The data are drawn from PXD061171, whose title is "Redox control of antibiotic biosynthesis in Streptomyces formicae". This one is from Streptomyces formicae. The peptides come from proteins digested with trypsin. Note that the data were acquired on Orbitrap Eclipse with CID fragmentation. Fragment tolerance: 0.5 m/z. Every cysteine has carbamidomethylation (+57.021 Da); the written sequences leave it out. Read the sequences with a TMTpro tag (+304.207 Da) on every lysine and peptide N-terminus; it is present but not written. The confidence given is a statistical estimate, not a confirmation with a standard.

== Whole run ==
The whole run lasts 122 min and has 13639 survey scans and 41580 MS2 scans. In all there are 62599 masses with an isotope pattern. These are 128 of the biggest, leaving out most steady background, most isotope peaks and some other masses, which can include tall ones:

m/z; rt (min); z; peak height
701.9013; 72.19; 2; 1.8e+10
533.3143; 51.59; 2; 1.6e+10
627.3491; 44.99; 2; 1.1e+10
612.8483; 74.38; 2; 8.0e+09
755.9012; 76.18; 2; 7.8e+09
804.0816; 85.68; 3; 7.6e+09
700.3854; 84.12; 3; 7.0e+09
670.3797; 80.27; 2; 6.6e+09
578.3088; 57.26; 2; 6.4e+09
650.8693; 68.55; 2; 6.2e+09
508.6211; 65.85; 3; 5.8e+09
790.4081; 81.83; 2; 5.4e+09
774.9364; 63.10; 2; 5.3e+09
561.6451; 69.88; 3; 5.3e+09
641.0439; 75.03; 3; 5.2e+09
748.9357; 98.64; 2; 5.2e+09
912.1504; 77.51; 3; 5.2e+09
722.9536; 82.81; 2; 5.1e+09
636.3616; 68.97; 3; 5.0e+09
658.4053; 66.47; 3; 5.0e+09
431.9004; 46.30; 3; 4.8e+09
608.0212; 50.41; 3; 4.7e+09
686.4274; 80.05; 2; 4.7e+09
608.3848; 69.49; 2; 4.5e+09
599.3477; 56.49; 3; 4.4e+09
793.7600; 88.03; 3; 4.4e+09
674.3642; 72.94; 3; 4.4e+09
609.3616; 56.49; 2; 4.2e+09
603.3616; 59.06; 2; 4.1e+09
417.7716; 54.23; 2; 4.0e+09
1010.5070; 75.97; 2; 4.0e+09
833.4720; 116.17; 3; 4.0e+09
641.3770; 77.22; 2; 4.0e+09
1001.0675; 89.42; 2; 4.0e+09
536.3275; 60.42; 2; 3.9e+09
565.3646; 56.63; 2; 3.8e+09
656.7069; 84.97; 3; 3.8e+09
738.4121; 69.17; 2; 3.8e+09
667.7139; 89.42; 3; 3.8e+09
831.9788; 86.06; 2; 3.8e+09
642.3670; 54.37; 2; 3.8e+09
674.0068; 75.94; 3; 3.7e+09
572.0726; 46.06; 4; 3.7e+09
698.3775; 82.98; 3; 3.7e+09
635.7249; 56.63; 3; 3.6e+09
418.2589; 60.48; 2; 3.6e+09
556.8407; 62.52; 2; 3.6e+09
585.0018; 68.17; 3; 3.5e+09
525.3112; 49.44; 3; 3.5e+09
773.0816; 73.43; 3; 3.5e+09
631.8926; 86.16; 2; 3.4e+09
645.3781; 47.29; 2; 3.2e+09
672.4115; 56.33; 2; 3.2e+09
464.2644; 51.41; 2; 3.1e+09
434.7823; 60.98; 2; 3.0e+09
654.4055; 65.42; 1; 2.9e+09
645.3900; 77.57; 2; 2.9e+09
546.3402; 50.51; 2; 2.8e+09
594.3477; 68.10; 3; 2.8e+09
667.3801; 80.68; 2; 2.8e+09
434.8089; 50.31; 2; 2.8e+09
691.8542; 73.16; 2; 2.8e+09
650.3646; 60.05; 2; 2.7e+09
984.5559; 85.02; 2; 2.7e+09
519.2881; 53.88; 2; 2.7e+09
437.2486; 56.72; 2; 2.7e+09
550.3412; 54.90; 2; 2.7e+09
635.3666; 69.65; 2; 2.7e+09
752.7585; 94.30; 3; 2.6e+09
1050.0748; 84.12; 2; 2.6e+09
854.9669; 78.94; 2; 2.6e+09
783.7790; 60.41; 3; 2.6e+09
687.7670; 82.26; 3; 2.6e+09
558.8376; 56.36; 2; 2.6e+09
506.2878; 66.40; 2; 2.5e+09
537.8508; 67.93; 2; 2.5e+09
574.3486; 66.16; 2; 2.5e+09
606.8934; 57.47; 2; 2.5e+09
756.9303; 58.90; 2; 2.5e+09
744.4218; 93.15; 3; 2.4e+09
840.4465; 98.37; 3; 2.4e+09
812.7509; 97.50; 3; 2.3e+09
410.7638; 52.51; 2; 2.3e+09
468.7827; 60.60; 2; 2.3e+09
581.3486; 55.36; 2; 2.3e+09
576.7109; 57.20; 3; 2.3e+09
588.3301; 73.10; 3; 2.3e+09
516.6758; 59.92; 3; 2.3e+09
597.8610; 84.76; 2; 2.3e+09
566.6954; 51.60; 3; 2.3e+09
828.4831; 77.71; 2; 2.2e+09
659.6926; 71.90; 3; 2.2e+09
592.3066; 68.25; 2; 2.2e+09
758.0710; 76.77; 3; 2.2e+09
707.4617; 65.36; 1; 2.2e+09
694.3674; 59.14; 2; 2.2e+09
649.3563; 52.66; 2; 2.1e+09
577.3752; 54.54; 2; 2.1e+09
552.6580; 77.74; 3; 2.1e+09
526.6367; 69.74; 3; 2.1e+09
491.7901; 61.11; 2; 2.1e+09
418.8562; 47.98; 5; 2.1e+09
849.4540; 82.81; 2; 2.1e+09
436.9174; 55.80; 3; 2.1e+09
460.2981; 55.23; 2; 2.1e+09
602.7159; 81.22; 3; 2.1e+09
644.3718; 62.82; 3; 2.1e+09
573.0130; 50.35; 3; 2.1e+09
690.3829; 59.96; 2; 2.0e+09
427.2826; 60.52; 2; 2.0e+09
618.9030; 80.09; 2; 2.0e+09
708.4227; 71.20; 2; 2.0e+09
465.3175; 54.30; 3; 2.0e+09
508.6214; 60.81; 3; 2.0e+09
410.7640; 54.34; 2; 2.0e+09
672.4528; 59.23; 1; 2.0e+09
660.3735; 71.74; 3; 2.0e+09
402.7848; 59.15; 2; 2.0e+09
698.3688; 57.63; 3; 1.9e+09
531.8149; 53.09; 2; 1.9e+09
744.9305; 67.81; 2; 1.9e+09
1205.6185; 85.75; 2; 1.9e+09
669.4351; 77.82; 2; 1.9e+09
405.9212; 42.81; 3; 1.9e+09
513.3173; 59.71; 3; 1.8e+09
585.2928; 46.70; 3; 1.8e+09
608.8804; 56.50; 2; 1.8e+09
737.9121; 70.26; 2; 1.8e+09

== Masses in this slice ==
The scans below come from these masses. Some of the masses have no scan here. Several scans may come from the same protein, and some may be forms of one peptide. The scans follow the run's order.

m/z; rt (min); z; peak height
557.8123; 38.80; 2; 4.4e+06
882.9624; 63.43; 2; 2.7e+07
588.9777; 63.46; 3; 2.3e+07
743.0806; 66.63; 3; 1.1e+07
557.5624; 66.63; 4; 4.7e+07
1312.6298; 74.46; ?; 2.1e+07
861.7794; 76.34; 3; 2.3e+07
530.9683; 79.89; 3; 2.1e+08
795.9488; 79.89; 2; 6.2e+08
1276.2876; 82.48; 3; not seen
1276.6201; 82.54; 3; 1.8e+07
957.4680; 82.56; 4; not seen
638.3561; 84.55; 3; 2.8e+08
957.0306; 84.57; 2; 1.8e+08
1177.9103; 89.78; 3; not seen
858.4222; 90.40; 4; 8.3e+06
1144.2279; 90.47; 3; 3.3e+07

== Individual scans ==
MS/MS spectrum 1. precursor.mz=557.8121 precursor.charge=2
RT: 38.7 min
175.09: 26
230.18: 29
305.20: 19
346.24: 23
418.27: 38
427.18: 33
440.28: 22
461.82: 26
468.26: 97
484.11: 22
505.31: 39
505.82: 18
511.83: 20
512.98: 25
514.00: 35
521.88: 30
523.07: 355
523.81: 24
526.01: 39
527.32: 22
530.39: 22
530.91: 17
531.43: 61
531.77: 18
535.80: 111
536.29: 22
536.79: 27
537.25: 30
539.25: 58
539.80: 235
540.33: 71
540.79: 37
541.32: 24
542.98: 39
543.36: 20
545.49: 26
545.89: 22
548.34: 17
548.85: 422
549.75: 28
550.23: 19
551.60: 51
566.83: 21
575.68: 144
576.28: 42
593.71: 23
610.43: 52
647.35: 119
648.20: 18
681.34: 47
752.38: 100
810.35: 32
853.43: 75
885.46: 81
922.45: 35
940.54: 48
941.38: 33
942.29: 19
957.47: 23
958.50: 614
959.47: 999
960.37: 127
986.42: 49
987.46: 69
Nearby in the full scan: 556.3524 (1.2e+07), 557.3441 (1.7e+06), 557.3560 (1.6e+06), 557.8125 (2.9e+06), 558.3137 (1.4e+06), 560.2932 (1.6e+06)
Peak annotations:
y1 +R: 175.09
y5: 505.31
y6 +A: 576.28
y7 +A: 647.35
b1 +Y: 468.26
b2 +A: 539.25
b3 +A: 610.43
b4 +A: 681.34
b5 +A: 752.38
b6 +T: 853.43
b7 +S: 940.54
y3-NH3: 346.24
b7-H2O: 922.45
a1: 440.28
p-H2O++: 548.85
y7 iso1: 648.20
b7 iso1: 941.38
Candidate: YAAAATSR [99%]
Protein: Oxidoreductase (KY5_6677, A0A291QJS7)

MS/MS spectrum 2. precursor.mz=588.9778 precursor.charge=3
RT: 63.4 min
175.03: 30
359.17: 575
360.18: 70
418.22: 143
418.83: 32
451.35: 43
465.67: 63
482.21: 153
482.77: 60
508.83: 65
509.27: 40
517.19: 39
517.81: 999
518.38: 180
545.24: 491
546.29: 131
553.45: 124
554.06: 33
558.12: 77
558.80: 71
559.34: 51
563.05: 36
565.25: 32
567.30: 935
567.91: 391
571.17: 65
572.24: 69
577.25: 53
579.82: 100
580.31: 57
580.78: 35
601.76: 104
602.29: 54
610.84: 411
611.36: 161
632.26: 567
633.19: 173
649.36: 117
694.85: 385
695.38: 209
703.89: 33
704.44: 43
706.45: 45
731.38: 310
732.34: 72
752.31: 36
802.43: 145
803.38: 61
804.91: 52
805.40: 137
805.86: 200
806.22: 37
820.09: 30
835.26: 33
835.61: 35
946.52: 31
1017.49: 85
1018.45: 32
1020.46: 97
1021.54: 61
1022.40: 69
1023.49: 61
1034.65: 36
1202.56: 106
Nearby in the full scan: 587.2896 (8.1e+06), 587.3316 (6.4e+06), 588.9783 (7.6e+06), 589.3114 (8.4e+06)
Peak annotations:
y1 +R: 175.03
y3 +PS: 359.17
y4 +W: 545.24
y5 +S: 632.26
y6 +V: 731.38
y7 +A: 802.43
y8++ +Q: 465.67
b4: 649.36
b5 +G: 706.45
b6++ +E: 418.22
b7++ +Q: 482.21
b8 +A: 1034.65
b8++: 517.81
b9++ +V: 567.30
b10++ +S: 610.84
b11++ +W: 703.89
b12++ +P: 752.31
b8-NH3: 1017.49
b8-H2O++: 508.83
b10-H2O: 1202.56
b10-H2O++: 601.76
b11-H2O++: 694.85
a2: 451.35
y3 iso1: 360.18
y4 iso1: 546.29
y5 iso1: 633.19
y6 iso1: 732.34
y7 iso1: 803.38
b8-NH3 iso1: 1018.45
Candidate: SSGIGEQAVSWPSR [99%]
Protein: Organic hydroperoxide resistance protein (KY5_6875, A0A291QKA8)

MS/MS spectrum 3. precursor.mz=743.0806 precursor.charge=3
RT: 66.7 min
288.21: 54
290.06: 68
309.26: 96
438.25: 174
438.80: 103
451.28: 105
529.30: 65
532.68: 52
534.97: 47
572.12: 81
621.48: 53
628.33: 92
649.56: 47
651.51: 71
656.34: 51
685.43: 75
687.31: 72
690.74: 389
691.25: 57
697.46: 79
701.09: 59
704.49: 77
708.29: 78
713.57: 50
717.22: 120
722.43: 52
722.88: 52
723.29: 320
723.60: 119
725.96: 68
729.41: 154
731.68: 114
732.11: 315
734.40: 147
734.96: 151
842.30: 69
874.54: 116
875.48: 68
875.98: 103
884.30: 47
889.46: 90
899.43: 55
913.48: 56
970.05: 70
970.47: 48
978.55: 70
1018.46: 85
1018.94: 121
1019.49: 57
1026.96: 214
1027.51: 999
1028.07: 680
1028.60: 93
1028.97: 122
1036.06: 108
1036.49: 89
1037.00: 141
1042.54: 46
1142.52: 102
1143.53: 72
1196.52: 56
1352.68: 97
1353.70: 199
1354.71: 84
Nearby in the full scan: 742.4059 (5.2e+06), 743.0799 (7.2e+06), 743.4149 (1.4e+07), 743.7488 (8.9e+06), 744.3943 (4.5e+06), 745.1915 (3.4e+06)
Peak annotations:
y2 +DR: 290.06
y7: 889.46
y11++: 628.33
y12 +P: 1352.68
b2++ +RR: 309.26
b4++ +EE: 438.25
b10++: 734.40
b15++: 1027.51
y8-H2O: 970.47
b3-NH3: 729.41
y10++ or b7++: 572.12
b15-NH3++ or b15-H2O++: 1018.46
y10 or b7: 1142.52
Candidate: RREEPLGPVQQMVLDR [99%]
Protein: Oxidoreductase (KY5_6677, A0A291QJS7)

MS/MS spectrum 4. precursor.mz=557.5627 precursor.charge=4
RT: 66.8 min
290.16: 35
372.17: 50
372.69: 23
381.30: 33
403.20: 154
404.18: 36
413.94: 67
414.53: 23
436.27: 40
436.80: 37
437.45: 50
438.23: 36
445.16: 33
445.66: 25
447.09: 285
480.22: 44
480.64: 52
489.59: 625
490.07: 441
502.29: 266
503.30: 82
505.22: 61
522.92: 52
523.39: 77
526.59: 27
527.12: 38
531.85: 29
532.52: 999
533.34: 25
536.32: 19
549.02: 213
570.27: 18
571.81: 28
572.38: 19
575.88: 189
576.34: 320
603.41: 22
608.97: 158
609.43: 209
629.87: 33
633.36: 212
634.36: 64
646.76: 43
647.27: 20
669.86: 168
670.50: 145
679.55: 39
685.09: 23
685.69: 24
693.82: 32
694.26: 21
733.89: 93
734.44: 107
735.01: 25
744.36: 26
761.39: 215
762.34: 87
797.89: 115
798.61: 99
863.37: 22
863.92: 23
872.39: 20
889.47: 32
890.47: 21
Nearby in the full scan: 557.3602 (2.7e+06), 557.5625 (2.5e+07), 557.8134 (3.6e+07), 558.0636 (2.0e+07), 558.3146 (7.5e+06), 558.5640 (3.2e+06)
Peak annotations:
y2 +DR: 290.16
y3 +L: 403.20
y4 +V: 502.29
y5 +M: 633.36
y6 +Q: 761.39
y7 +Q: 889.47
b9++: 669.86
b9+++: 447.09
b10++ +Q: 733.89
b10+++: 489.59
b11++ +Q: 797.89
b11+++: 532.52
b12+++ +M: 576.34
y3 iso1: 404.18
y4 iso1: 503.30
y5 iso1: 634.36
y6 iso1: 762.34
y7 iso1: 890.47
Candidate: RREEPLGPVQQMVLDR [99%]
Protein: Oxidoreductase (KY5_6677, A0A291QJS7)

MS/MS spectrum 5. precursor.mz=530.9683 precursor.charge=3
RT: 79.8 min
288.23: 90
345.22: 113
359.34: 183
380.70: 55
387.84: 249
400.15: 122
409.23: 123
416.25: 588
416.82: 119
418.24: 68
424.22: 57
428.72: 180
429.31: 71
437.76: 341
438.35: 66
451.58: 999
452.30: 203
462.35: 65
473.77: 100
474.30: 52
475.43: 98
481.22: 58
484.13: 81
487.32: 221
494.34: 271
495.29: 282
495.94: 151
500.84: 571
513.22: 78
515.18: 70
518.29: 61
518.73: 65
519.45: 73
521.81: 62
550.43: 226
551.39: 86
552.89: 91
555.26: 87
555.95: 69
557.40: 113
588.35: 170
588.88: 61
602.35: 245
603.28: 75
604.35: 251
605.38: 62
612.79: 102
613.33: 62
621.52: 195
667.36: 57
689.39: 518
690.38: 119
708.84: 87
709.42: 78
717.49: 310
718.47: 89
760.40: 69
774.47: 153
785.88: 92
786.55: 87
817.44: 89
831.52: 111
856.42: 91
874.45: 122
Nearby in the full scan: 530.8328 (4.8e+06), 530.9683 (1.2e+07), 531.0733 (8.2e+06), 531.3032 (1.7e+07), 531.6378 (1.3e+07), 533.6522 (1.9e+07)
Peak annotations:
y2 +LR: 288.23
y3 +Q: 416.25
y4 +A: 487.32
y5 +D: 602.35
y6 +S: 689.39
y6++: 345.22
y7 +A: 760.40
y7++: 380.70
y8 +G: 817.44
y8++: 409.23
y9 +G: 874.45
y9++: 437.76
y10++ +L: 494.34
b1 +L: 418.24
b2 +W: 604.35
b3 +L: 717.49
b4 +G: 774.47
b5 +G: 831.52
b6++ +A: 451.58
b7++ +S: 495.29
b8++ +D: 552.89
b9++ +A: 588.35
b11++ +QL: 708.84
y5 iso1: 603.28
b2 iso1: 605.38
y6 iso1: 690.38
b3 iso1: 718.47
Candidate: LWLGGASDAQLR [99%]
Protein: Oxidoreductase (KY5_6677, A0A291QJS7)

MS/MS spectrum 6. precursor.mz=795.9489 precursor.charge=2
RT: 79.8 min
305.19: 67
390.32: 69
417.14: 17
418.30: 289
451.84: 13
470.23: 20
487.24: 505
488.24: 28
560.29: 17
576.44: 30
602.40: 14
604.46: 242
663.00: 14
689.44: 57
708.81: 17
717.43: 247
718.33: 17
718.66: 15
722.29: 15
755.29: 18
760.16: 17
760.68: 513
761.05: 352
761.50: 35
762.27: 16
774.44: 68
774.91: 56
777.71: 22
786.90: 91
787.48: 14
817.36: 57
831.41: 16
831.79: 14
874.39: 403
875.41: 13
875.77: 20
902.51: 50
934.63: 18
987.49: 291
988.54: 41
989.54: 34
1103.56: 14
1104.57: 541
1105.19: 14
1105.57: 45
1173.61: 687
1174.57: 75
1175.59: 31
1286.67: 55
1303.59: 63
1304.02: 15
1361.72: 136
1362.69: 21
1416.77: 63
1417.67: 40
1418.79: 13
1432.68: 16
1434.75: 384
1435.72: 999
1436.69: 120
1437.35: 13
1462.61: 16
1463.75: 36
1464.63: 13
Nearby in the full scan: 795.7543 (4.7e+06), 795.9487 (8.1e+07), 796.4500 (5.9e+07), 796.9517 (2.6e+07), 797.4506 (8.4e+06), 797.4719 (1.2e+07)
Same neutral mass as scan 5, in a different charge state and at about the same time. The peaks in common include that scan's b1, b2, b3, b4, y4, y8 and y9.
Peak annotations:
y4: 487.24
y8: 817.36
y9 +G: 874.39
y10 +L: 987.49
y11 +W: 1173.61
b1 +L: 418.30
b2 +W: 604.46
b3 +L: 717.43
b4 +G: 774.44
b6 +GA: 902.51
b7 +S: 989.54
b8 +D: 1104.57
b9 +A: 1175.59
b10 +Q: 1303.59
b11 +L: 1416.77
y4-NH3: 470.23
b10-NH3: 1286.67
a1: 390.32
a2: 576.44
p-H2O++: 786.90
y4 iso1: 488.24
b3 iso1: 718.33
y9 iso1: 875.41
y10 iso1: 988.54
y11 iso1: 1174.57
b11 iso1: 1417.67
Candidate: LWLGGASDAQLR [99%]
Protein: Oxidoreductase (KY5_6677, A0A291QJS7)

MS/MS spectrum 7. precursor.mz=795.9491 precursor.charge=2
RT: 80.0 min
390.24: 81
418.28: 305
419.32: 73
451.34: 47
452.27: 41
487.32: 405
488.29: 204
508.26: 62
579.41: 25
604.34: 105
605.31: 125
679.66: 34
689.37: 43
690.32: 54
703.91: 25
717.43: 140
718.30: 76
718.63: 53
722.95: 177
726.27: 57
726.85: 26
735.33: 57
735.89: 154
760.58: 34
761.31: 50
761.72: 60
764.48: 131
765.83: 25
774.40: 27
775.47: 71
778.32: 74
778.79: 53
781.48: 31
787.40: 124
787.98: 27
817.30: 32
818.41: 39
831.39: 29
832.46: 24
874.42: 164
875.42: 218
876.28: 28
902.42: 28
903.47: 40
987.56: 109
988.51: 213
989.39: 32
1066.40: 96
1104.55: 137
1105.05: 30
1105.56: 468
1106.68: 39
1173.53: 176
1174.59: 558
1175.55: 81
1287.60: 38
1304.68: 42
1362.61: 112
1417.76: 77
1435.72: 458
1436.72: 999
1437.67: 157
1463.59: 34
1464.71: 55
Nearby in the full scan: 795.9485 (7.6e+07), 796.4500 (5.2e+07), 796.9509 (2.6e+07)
Same precursor as scan 6 and at about the same time. The peaks in common include that scan's b4, b6, b8, y4, y8, y9, y10 and y11.
Peak annotations:
y4: 487.32
y8: 817.30
y9 +G: 874.42
y10 +L: 987.56
y11 +W: 1173.53
b1 +L: 418.28
b2 +W: 604.34
b3 +L: 717.43
b4 +G: 774.40
b5 +G: 831.39
b6 +A: 902.42
b8 +SD: 1104.55
a1: 390.24
b1 iso1: 419.32
b3 iso1: 718.30
Candidate: LWLGGASDAQLR [99%]
Protein: Oxidoreductase (KY5_6677, A0A291QJS7)

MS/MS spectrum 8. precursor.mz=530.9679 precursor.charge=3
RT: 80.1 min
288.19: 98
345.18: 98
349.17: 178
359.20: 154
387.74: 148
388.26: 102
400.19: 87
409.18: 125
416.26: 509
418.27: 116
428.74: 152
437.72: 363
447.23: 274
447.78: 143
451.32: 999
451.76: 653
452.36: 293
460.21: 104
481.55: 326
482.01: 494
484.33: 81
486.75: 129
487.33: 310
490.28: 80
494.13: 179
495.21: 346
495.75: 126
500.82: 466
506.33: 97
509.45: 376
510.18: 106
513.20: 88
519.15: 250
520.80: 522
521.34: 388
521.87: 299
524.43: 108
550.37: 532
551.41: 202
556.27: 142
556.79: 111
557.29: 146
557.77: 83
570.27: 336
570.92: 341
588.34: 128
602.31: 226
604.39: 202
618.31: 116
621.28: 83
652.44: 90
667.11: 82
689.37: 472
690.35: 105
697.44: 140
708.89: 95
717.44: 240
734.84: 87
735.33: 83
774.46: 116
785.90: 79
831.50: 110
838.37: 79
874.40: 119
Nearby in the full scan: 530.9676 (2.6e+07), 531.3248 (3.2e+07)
The same precursor as scan 5 and at about the same time. Shared peaks include scan 5's y3, y4, y5, y6, y6++, y8++, y9 and y9++.
Peak annotations:
y2 +LR: 288.19
y3 +Q: 416.26
y4 +A: 487.33
y5 +D: 602.31
y6 +S: 689.37
y6++: 345.18
y8++ +GA: 409.18
y9 +G: 874.40
y9++: 437.72
b1 +L: 418.27
b2 +W: 604.39
b3 +L: 717.44
b4 +G: 774.46
b5 +G: 831.50
b6++ +A: 451.76
b7++ +S: 495.21
b9++ +DA: 588.34
b10++ +Q: 652.44
b11++ +L: 708.89
y6 iso1: 690.35
Candidate: LWLGGASDAQLR [99%]
Protein: Oxidoreductase (KY5_6677, A0A291QJS7)

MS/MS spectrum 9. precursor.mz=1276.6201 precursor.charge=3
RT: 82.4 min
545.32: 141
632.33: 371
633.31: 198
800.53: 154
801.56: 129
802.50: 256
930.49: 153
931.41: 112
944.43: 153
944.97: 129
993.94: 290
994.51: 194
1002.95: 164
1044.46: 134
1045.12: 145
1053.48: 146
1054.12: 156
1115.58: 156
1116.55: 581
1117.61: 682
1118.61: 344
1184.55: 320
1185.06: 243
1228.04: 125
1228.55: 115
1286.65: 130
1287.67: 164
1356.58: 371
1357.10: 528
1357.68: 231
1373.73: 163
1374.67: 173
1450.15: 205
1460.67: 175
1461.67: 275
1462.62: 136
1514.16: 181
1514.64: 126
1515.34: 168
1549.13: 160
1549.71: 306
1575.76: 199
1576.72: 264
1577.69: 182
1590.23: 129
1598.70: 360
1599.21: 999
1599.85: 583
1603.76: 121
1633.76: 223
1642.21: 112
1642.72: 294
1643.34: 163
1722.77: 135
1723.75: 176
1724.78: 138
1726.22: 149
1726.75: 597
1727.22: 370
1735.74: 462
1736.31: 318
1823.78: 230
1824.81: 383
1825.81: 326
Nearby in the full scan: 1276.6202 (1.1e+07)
Relative to scan 2, this peptide measures about 2062.93 Da heavier. The peaks in common include scan 2's y4, y5 and y7. Moved by the same mass, divided by the ion's charge: scan 2's b8++ to 1549.71 (b28++ here), b9++ to 1599.21 (b29++ here), b10++ to 1642.21 (b30++ here), b11++ to 1735.74 (b31++ here).
Peak annotations:
y4: 545.32
y5 +S: 632.33
y7 +AV: 802.50
y10 +GEQ(deam): 1117.61
y12 +GI: 1287.67
y13 +S: 1374.67
y14 +S: 1461.67
y15 +D: 1576.72
y16 +F: 1723.75
y17 +T: 1824.81
y24++: 1228.55
y27++ +GSL: 1357.10
y29++ +WE: 1514.64
b5: 800.53
b7 +WE: 1115.58
b17++: 1002.95
b18++ +T: 1053.48
b20++ +FD: 1184.55
b28++: 1549.71
b29++ +V: 1599.21
b30++ +S: 1642.21
b31++ +W: 1735.74
b29-NH3++ or b29-H2O++: 1590.23
b30-NH3++ or b30-H2O++: 1633.76
y5 iso1: 633.31
y10 iso1: 1118.61
y14 iso1: 1462.62
y15 iso1: 1577.69
y16 iso1: 1724.78
y17 iso1: 1825.81
Candidate: SAHTVWEGSLTEGSGTVTFDSSGIGEQ(deam)AVSWPSR [65%] or SAHTVWEGSLTEGSGTVTFDSSGIGEQAVSWPSR selected as M+1 [25%]
The extra dalton could be deamidation or an isotope peak.
Protein: Organic hydroperoxide resistance protein (KY5_6875, A0A291QKA8)

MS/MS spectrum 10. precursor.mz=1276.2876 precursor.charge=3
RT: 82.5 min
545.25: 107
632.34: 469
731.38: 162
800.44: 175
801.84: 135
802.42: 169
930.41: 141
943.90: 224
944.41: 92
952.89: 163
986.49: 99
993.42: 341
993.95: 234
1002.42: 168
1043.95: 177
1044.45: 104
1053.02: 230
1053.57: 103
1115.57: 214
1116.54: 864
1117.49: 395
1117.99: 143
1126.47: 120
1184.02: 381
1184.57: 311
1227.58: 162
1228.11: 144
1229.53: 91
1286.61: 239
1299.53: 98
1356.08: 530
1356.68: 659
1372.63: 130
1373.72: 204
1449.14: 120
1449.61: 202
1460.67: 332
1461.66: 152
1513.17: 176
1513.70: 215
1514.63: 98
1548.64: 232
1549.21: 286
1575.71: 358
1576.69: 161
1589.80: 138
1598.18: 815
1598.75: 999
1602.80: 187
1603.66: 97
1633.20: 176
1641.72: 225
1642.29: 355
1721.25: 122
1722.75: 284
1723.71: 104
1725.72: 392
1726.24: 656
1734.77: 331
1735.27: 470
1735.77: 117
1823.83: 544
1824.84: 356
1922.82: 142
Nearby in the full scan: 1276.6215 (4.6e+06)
Compared with scan 2, this peptide measures about 2061.93 Da heavier. Recurring here: scan 2's y4, y5, y6 and y7. Moved by the same mass, divided by the ion's charge: scan 2's b6++ to 1449.61 (b26++ here), b8++ to 1549.21 (b28++ here), b9++ to 1598.75 (b29++ here), b11++ to 1735.27 (b31++ here).
Peak annotations:
y4: 545.25
y5 +S: 632.34
y6 +V: 731.38
y7 +A: 802.42
y8 +Q: 930.41
y10 +GE: 1116.54
y11 +I: 1229.53
y12 +G: 1286.61
y13 +S: 1373.72
y14 +S: 1460.67
y15 +D: 1575.71
y16 +F: 1722.75
y17 +T: 1823.83
y18 +V: 1922.82
b5: 800.44
b6 +W: 986.49
b7 +E: 1115.57
b10 +GSL: 1372.63
b12 +TE: 1602.80
b12++: 801.84
b17++: 1002.42
b18++ +T: 1053.02
b19++ +F: 1126.47
b20++ +D: 1184.02
b21++ +S: 1227.58
b23++ +SG: 1299.53
b24++ +I: 1356.08
b26++ +GE: 1449.61
b27++ +Q: 1513.70
b28++ +A: 1549.21
b29++ +V: 1598.75
b31++ +SW: 1735.27
b18-H2O++: 1043.95
b16++ or y18-H2O++: 952.89
b30++ or b13-H2O: 1641.72
y10 iso1: 1117.49
y14 iso1: 1461.66
y15 iso1: 1576.69
b12 iso1: 1603.66
y16 iso1: 1723.71
y17 iso1: 1824.84
Candidate: SAHTVWEGSLTEGSGTVTFDSSGIGEQAVSWPSR [99%]
Protein: Organic hydroperoxide resistance protein (KY5_6875, A0A291QKA8)

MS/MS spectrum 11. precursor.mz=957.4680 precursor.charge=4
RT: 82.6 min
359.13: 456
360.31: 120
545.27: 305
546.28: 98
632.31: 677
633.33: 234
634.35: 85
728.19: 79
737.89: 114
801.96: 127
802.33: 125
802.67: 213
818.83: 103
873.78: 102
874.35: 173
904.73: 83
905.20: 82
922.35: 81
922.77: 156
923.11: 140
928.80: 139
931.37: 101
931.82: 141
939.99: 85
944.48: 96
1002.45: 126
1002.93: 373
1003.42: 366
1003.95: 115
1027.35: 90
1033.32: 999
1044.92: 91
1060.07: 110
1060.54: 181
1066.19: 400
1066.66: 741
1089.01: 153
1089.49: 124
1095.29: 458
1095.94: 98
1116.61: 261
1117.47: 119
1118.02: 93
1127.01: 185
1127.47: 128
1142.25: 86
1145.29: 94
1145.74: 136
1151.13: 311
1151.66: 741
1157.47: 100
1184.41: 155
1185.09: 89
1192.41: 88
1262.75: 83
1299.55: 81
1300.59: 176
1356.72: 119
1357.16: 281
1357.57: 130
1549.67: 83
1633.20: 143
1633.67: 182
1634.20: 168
Same neutral mass as scan 10, in a different charge state and at about the same time. The peaks in common include that scan's b12++, b20++, b23++, y4, y5, y7 and y10.
Peak annotations:
y3 +PSR: 359.13
y4 +W: 545.27
y5 +S: 632.31
y7 +AV: 802.33
y10 +GEQ: 1116.61
b12++: 801.96
b17++: 1002.93
b19++ +TF: 1127.01
b20++ +D: 1184.41
b23++ +SSG: 1299.55
b11-H2O++: 728.19
y3 iso1: 360.31
y4 iso1: 546.28
y5 iso1: 633.33
y10 iso1: 1117.47
Candidate: SAHTVWEGSLTEGSGTVTFDSSGIGEQAVSWPSR [90%]
Protein: Organic hydroperoxide resistance protein (KY5_6875, A0A291QKA8)

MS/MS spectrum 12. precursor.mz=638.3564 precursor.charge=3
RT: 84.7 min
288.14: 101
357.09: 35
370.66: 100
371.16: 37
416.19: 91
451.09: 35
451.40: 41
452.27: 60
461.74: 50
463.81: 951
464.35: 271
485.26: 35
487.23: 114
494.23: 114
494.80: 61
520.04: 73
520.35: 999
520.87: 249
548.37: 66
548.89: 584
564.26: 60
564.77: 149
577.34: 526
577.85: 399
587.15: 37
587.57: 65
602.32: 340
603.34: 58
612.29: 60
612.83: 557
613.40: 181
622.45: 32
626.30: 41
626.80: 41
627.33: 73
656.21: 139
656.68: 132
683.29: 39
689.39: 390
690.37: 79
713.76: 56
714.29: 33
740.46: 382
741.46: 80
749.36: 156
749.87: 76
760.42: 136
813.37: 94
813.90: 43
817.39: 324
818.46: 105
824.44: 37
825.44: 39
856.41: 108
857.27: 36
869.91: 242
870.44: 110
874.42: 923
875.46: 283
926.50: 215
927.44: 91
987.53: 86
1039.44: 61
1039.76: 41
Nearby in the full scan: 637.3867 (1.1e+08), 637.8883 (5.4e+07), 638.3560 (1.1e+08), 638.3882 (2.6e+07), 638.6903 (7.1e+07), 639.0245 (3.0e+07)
Against scan 7, the neutral mass is about 322.16 Da heavier. The peaks in common include that scan's y4, y8, y9 and y10. Moved by the same mass: scan 7's b1 to 740.46 (b5 here), b2 to 926.50 (b6 here), b3 to 1039.76 (b7 here).
Peak annotations:
y2 +LR: 288.14
y3 +Q: 416.19
y4 +A: 487.23
y5 +D: 602.32
y6 +S: 689.39
y7 +A: 760.42
y8 +G: 817.39
y9 +G: 874.42
y10 +L: 987.53
y10++: 494.23
b4: 627.33
b5 +L: 740.46
b6 +W: 926.50
b6++: 463.81
b7 +L: 1039.76
b7++: 520.35
b8++ +G: 548.89
b9++ +G: 577.34
b10++ +A: 612.83
b11++ +S: 656.21
b13++ +DA: 749.36
b14++ +Q: 813.37
b15++ +L: 869.91
y9-H2O: 856.41
y10-H2O++: 485.26
y5 iso1: 603.34
y6 iso1: 690.37
b5 iso1: 741.46
y8 iso1: 818.46
y9-H2O iso1: 857.27
y9 iso1: 875.46
b6 iso1: 927.44
Candidate: PGPALWLGGASDAQLR [99%]
Protein: Oxidoreductase (KY5_6677, A0A291QJS7)

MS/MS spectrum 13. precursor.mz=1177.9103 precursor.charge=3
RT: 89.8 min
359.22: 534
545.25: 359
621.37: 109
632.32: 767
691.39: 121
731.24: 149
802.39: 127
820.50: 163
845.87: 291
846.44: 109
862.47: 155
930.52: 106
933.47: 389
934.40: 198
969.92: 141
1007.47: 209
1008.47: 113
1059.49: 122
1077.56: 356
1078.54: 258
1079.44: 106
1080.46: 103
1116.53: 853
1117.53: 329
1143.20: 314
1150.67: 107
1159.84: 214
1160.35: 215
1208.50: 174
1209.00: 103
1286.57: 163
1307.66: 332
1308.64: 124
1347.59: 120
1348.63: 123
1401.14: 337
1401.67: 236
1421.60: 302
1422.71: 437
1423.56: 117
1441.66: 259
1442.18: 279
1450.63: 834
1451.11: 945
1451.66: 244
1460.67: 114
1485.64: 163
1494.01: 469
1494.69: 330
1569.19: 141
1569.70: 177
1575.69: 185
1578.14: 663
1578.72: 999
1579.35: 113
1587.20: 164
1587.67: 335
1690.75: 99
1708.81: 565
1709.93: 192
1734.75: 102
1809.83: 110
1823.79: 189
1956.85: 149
Relative to scan 10, this peptide measures about 295.13 Da lighter. Shared peaks include that scan's y5, y7, y8, y10, y12, y14, y15 and y17. Moved by the same mass, divided by the ion's charge: that scan's b6 to 691.39 (b3 here), b7 to 820.50 (b4 here), b10 to 1077.56 (b7 here), b12 to 1307.66 (b9 here), b24++ to 1208.50 (b21++ here).
Peak annotations:
y3 +PSR: 359.22
y4 +W: 545.25
y5 +S: 632.32
y7 +AV: 802.39
y8 +Q: 930.52
y9 +E: 1059.49
y10 +G: 1116.53
y12 +GI: 1286.57
y14 +SS: 1460.67
y15 +D: 1575.69
y17 +TF: 1823.79
y28++: 1421.60
b3 +TVW: 691.39
b4 +E: 820.50
b7 +GSL: 1077.56
b9 +TE: 1307.66
b14: 1708.81
b15 +T: 1809.83
b16 +F: 1956.85
b21++: 1208.50
b25++: 1401.14
b26++ +V: 1451.11
b27++ +S: 1494.01
b28++ +W: 1587.67
b14-H2O: 1690.75
b16-H2O++: 969.92
b20-H2O++: 1143.20
b26-H2O++: 1441.66
b28-H2O++: 1578.14
y6 or y14++: 731.24
b7 iso1: 1078.54
y10 iso1: 1117.53
b9 iso1: 1308.64
b14 iso1: 1709.93
Candidate: TVWEGSLTEGSGTVTFDSSGIGEQAVSWPSR [99%]
Protein: Organic hydroperoxide resistance protein (KY5_6875, A0A291QKA8)

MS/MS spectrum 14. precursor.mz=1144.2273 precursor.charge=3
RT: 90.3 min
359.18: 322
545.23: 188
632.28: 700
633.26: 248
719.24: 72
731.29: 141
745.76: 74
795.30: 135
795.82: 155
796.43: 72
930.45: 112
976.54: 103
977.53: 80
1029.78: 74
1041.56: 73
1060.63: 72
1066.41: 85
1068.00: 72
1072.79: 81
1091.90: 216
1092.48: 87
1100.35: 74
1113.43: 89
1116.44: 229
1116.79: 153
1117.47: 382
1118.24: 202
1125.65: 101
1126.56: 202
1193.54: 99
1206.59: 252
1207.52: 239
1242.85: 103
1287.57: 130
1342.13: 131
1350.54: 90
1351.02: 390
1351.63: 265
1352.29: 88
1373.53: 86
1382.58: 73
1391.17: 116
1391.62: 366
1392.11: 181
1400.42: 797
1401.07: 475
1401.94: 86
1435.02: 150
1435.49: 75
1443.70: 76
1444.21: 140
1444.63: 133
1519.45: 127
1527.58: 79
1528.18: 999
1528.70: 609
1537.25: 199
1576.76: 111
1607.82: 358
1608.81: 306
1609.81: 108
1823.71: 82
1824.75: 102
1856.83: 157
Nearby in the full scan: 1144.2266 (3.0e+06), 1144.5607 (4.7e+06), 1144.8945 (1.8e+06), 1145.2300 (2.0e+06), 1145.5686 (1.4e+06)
Compared with scan 13, this peptide measures about 101.05 Da lighter. The peaks in common include that scan's y3, y4, y5, y8, y10 and y17. Shifted by that mass, divided by the ion's charge: that scan's b4 to 719.24 (b3 here), b7 to 976.54 (b6 here), b9 to 1206.59 (b8 here), b14 to 1607.82 (b13 here), b25++ to 1351.02 (b24++ here).
Peak annotations:
y3 +PSR: 359.18
y4 +W: 545.23
y5 +S: 632.28
y6 +V: 731.29
y8 +QA: 930.45
y10 +GE: 1116.44
y13 +SGI: 1373.53
y17: 1823.71
y22++: 1113.43
b3 +VWE: 719.24
b6 +GSL: 976.54
b8 +TE: 1206.59
b13: 1607.82
b17++: 1029.78
b24++: 1351.02
b25++ +V: 1400.42
b7-NH3: 1060.63
b19-H2O++: 1092.48
b25-H2O++: 1391.62
b27-H2O++: 1528.18
b24-H2O++ or b24-NH3++: 1342.13
b28-H2O++ or b28-NH3++: 1576.76
y5 iso1: 633.26
b6 iso1: 977.53
b8 iso1: 1207.52
b13 iso1: 1608.81
y17 iso1: 1824.75
Candidate: VWEGSLTEGSGTVTFDSSGIGEQAVSWPSR [90%]
Protein: Organic hydroperoxide resistance protein (KY5_6875, A0A291QKA8)

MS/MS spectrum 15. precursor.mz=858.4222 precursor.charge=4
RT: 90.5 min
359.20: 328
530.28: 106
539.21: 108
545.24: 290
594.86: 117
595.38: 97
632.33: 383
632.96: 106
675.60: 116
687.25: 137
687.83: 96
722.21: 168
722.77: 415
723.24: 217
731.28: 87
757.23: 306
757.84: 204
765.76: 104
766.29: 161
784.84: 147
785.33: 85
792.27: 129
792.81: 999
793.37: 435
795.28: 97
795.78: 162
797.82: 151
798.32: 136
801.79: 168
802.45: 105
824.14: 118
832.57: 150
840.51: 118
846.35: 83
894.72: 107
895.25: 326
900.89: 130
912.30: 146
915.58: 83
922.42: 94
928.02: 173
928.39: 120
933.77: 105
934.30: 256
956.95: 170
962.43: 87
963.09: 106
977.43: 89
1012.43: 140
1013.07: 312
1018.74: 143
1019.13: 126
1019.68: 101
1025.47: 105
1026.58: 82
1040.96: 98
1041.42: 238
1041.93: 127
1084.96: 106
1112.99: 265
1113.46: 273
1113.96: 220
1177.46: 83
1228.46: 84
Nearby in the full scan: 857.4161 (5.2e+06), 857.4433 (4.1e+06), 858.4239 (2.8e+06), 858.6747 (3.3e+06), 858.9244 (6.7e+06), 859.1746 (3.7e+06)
The same neutral mass as scan 14, at another charge and at about the same time. Recurring here: that scan's y3, y4, y5, y6 and y22++.
Peak annotations:
y3 +PSR: 359.20
y4 +W: 545.24
y5 +S: 632.33
y6 +V: 731.28
y7 +A: 802.45
y19++: 1012.43
y20++ +G: 1040.96
y22++ +GS: 1112.99
y24++ +TE: 1228.46
b15++: 928.39
y23++ or b21-H2O++: 1177.46
Candidate: VWEGSLTEGSGTVTFDSSGIGEQAVSWPSR [99%]
Protein: Organic hydroperoxide resistance protein (KY5_6875, A0A291QKA8)

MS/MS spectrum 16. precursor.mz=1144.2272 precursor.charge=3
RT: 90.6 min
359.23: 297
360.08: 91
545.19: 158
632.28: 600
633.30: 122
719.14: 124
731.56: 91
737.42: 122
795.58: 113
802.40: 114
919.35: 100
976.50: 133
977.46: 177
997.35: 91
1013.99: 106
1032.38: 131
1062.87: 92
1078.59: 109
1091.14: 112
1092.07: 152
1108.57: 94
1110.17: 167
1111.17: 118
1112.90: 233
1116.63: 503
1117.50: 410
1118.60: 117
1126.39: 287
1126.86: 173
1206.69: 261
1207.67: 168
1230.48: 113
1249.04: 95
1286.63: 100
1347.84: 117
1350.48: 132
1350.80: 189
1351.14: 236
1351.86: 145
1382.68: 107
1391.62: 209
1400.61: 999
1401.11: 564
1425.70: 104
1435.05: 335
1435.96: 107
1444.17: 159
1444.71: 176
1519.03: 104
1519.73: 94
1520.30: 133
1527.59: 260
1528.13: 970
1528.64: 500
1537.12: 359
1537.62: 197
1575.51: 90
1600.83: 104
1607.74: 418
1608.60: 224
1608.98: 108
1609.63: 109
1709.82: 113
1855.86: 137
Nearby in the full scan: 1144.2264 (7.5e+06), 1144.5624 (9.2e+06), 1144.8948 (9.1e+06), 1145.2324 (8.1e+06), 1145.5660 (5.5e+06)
Same neutral mass as scan 15, in a different charge state and at about the same time. Shared peaks include that scan's y3, y4, y5, y6, y7 and y22++.
Peak annotations:
y3 +PSR: 359.23
y4 +W: 545.19
y5 +S: 632.28
y6 +V: 731.56
y7 +A: 802.40
y10 +GEQ: 1116.63
y12 +GI: 1286.63
y22++: 1112.90
b6: 976.50
b8 +TE: 1206.69
b13: 1607.74
b15 +TF: 1855.86
b24++: 1351.14
b25++ +V: 1400.61
b26++ +S: 1444.17
b27++ +W: 1537.12
y27-H2O++: 1347.84
b26-H2O++: 1435.05
b27-H2O++: 1528.13
y3 iso1: 360.08
y5 iso1: 633.30
y10 iso1: 1117.50
b8 iso1: 1207.67
b13 iso1: 1608.60
Candidate: VWEGSLTEGSGTVTFDSSGIGEQAVSWPSR [90%]
Protein: Organic hydroperoxide resistance protein (KY5_6875, A0A291QKA8)

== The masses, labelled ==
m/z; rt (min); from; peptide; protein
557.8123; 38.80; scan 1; YAAAATSR; Oxidoreductase (A0A291QJS7)
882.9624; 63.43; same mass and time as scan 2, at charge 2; SSGIGEQAVSWPSR; Organic hydroperoxide resistance protein (A0A291QKA8)
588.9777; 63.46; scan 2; SSGIGEQAVSWPSR; Organic hydroperoxide resistance protein (A0A291QKA8)
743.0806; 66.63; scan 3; RREEPLGPVQQMVLDR; Oxidoreductase (A0A291QJS7)
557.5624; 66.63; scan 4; RREEPLGPVQQMVLDR; Oxidoreductase (A0A291QJS7)
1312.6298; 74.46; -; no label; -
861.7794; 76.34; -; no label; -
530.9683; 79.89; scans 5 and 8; LWLGGASDAQLR; Oxidoreductase (A0A291QJS7)
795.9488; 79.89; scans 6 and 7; LWLGGASDAQLR; Oxidoreductase (A0A291QJS7)
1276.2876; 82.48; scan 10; SAHTVWEGSLTEGSGTVTFDSSGIGEQAVSWPSR; Organic hydroperoxide resistance protein (A0A291QKA8)
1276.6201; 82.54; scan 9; SAHTVWEGSLTEGSGTVTFDSSGIGEQ(deam)AVSWPSR (uncertain); Organic hydroperoxide resistance protein (A0A291QKA8)
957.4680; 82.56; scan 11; SAHTVWEGSLTEGSGTVTFDSSGIGEQAVSWPSR; Organic hydroperoxide resistance protein (A0A291QKA8)
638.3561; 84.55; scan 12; PGPALWLGGASDAQLR; Oxidoreductase (A0A291QJS7)
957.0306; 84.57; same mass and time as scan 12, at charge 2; PGPALWLGGASDAQLR; Oxidoreductase (A0A291QJS7)
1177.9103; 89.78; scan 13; TVWEGSLTEGSGTVTFDSSGIGEQAVSWPSR; Organic hydroperoxide resistance protein (A0A291QKA8)
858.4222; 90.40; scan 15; VWEGSLTEGSGTVTFDSSGIGEQAVSWPSR; Organic hydroperoxide resistance protein (A0A291QKA8)
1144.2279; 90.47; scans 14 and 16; VWEGSLTEGSGTVTFDSSGIGEQAVSWPSR; Organic hydroperoxide resistance protein (A0A291QKA8)

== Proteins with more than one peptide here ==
- Scans 1, 3, 4, 5, 6, 7, 8 and 12: 4 peptides of Oxidoreductase (KY5_6677, A0A291QJS7). These scans cover residues 58-65, 163-178 and 229-244 of its 315 residues.
- Scans 2, 9, 10, 11, 13, 14, 15 and 16: 4 peptides of Organic hydroperoxide resistance protein (KY5_6875, A0A291QKA8). These scans cover residues 6-39 of its 141 residues.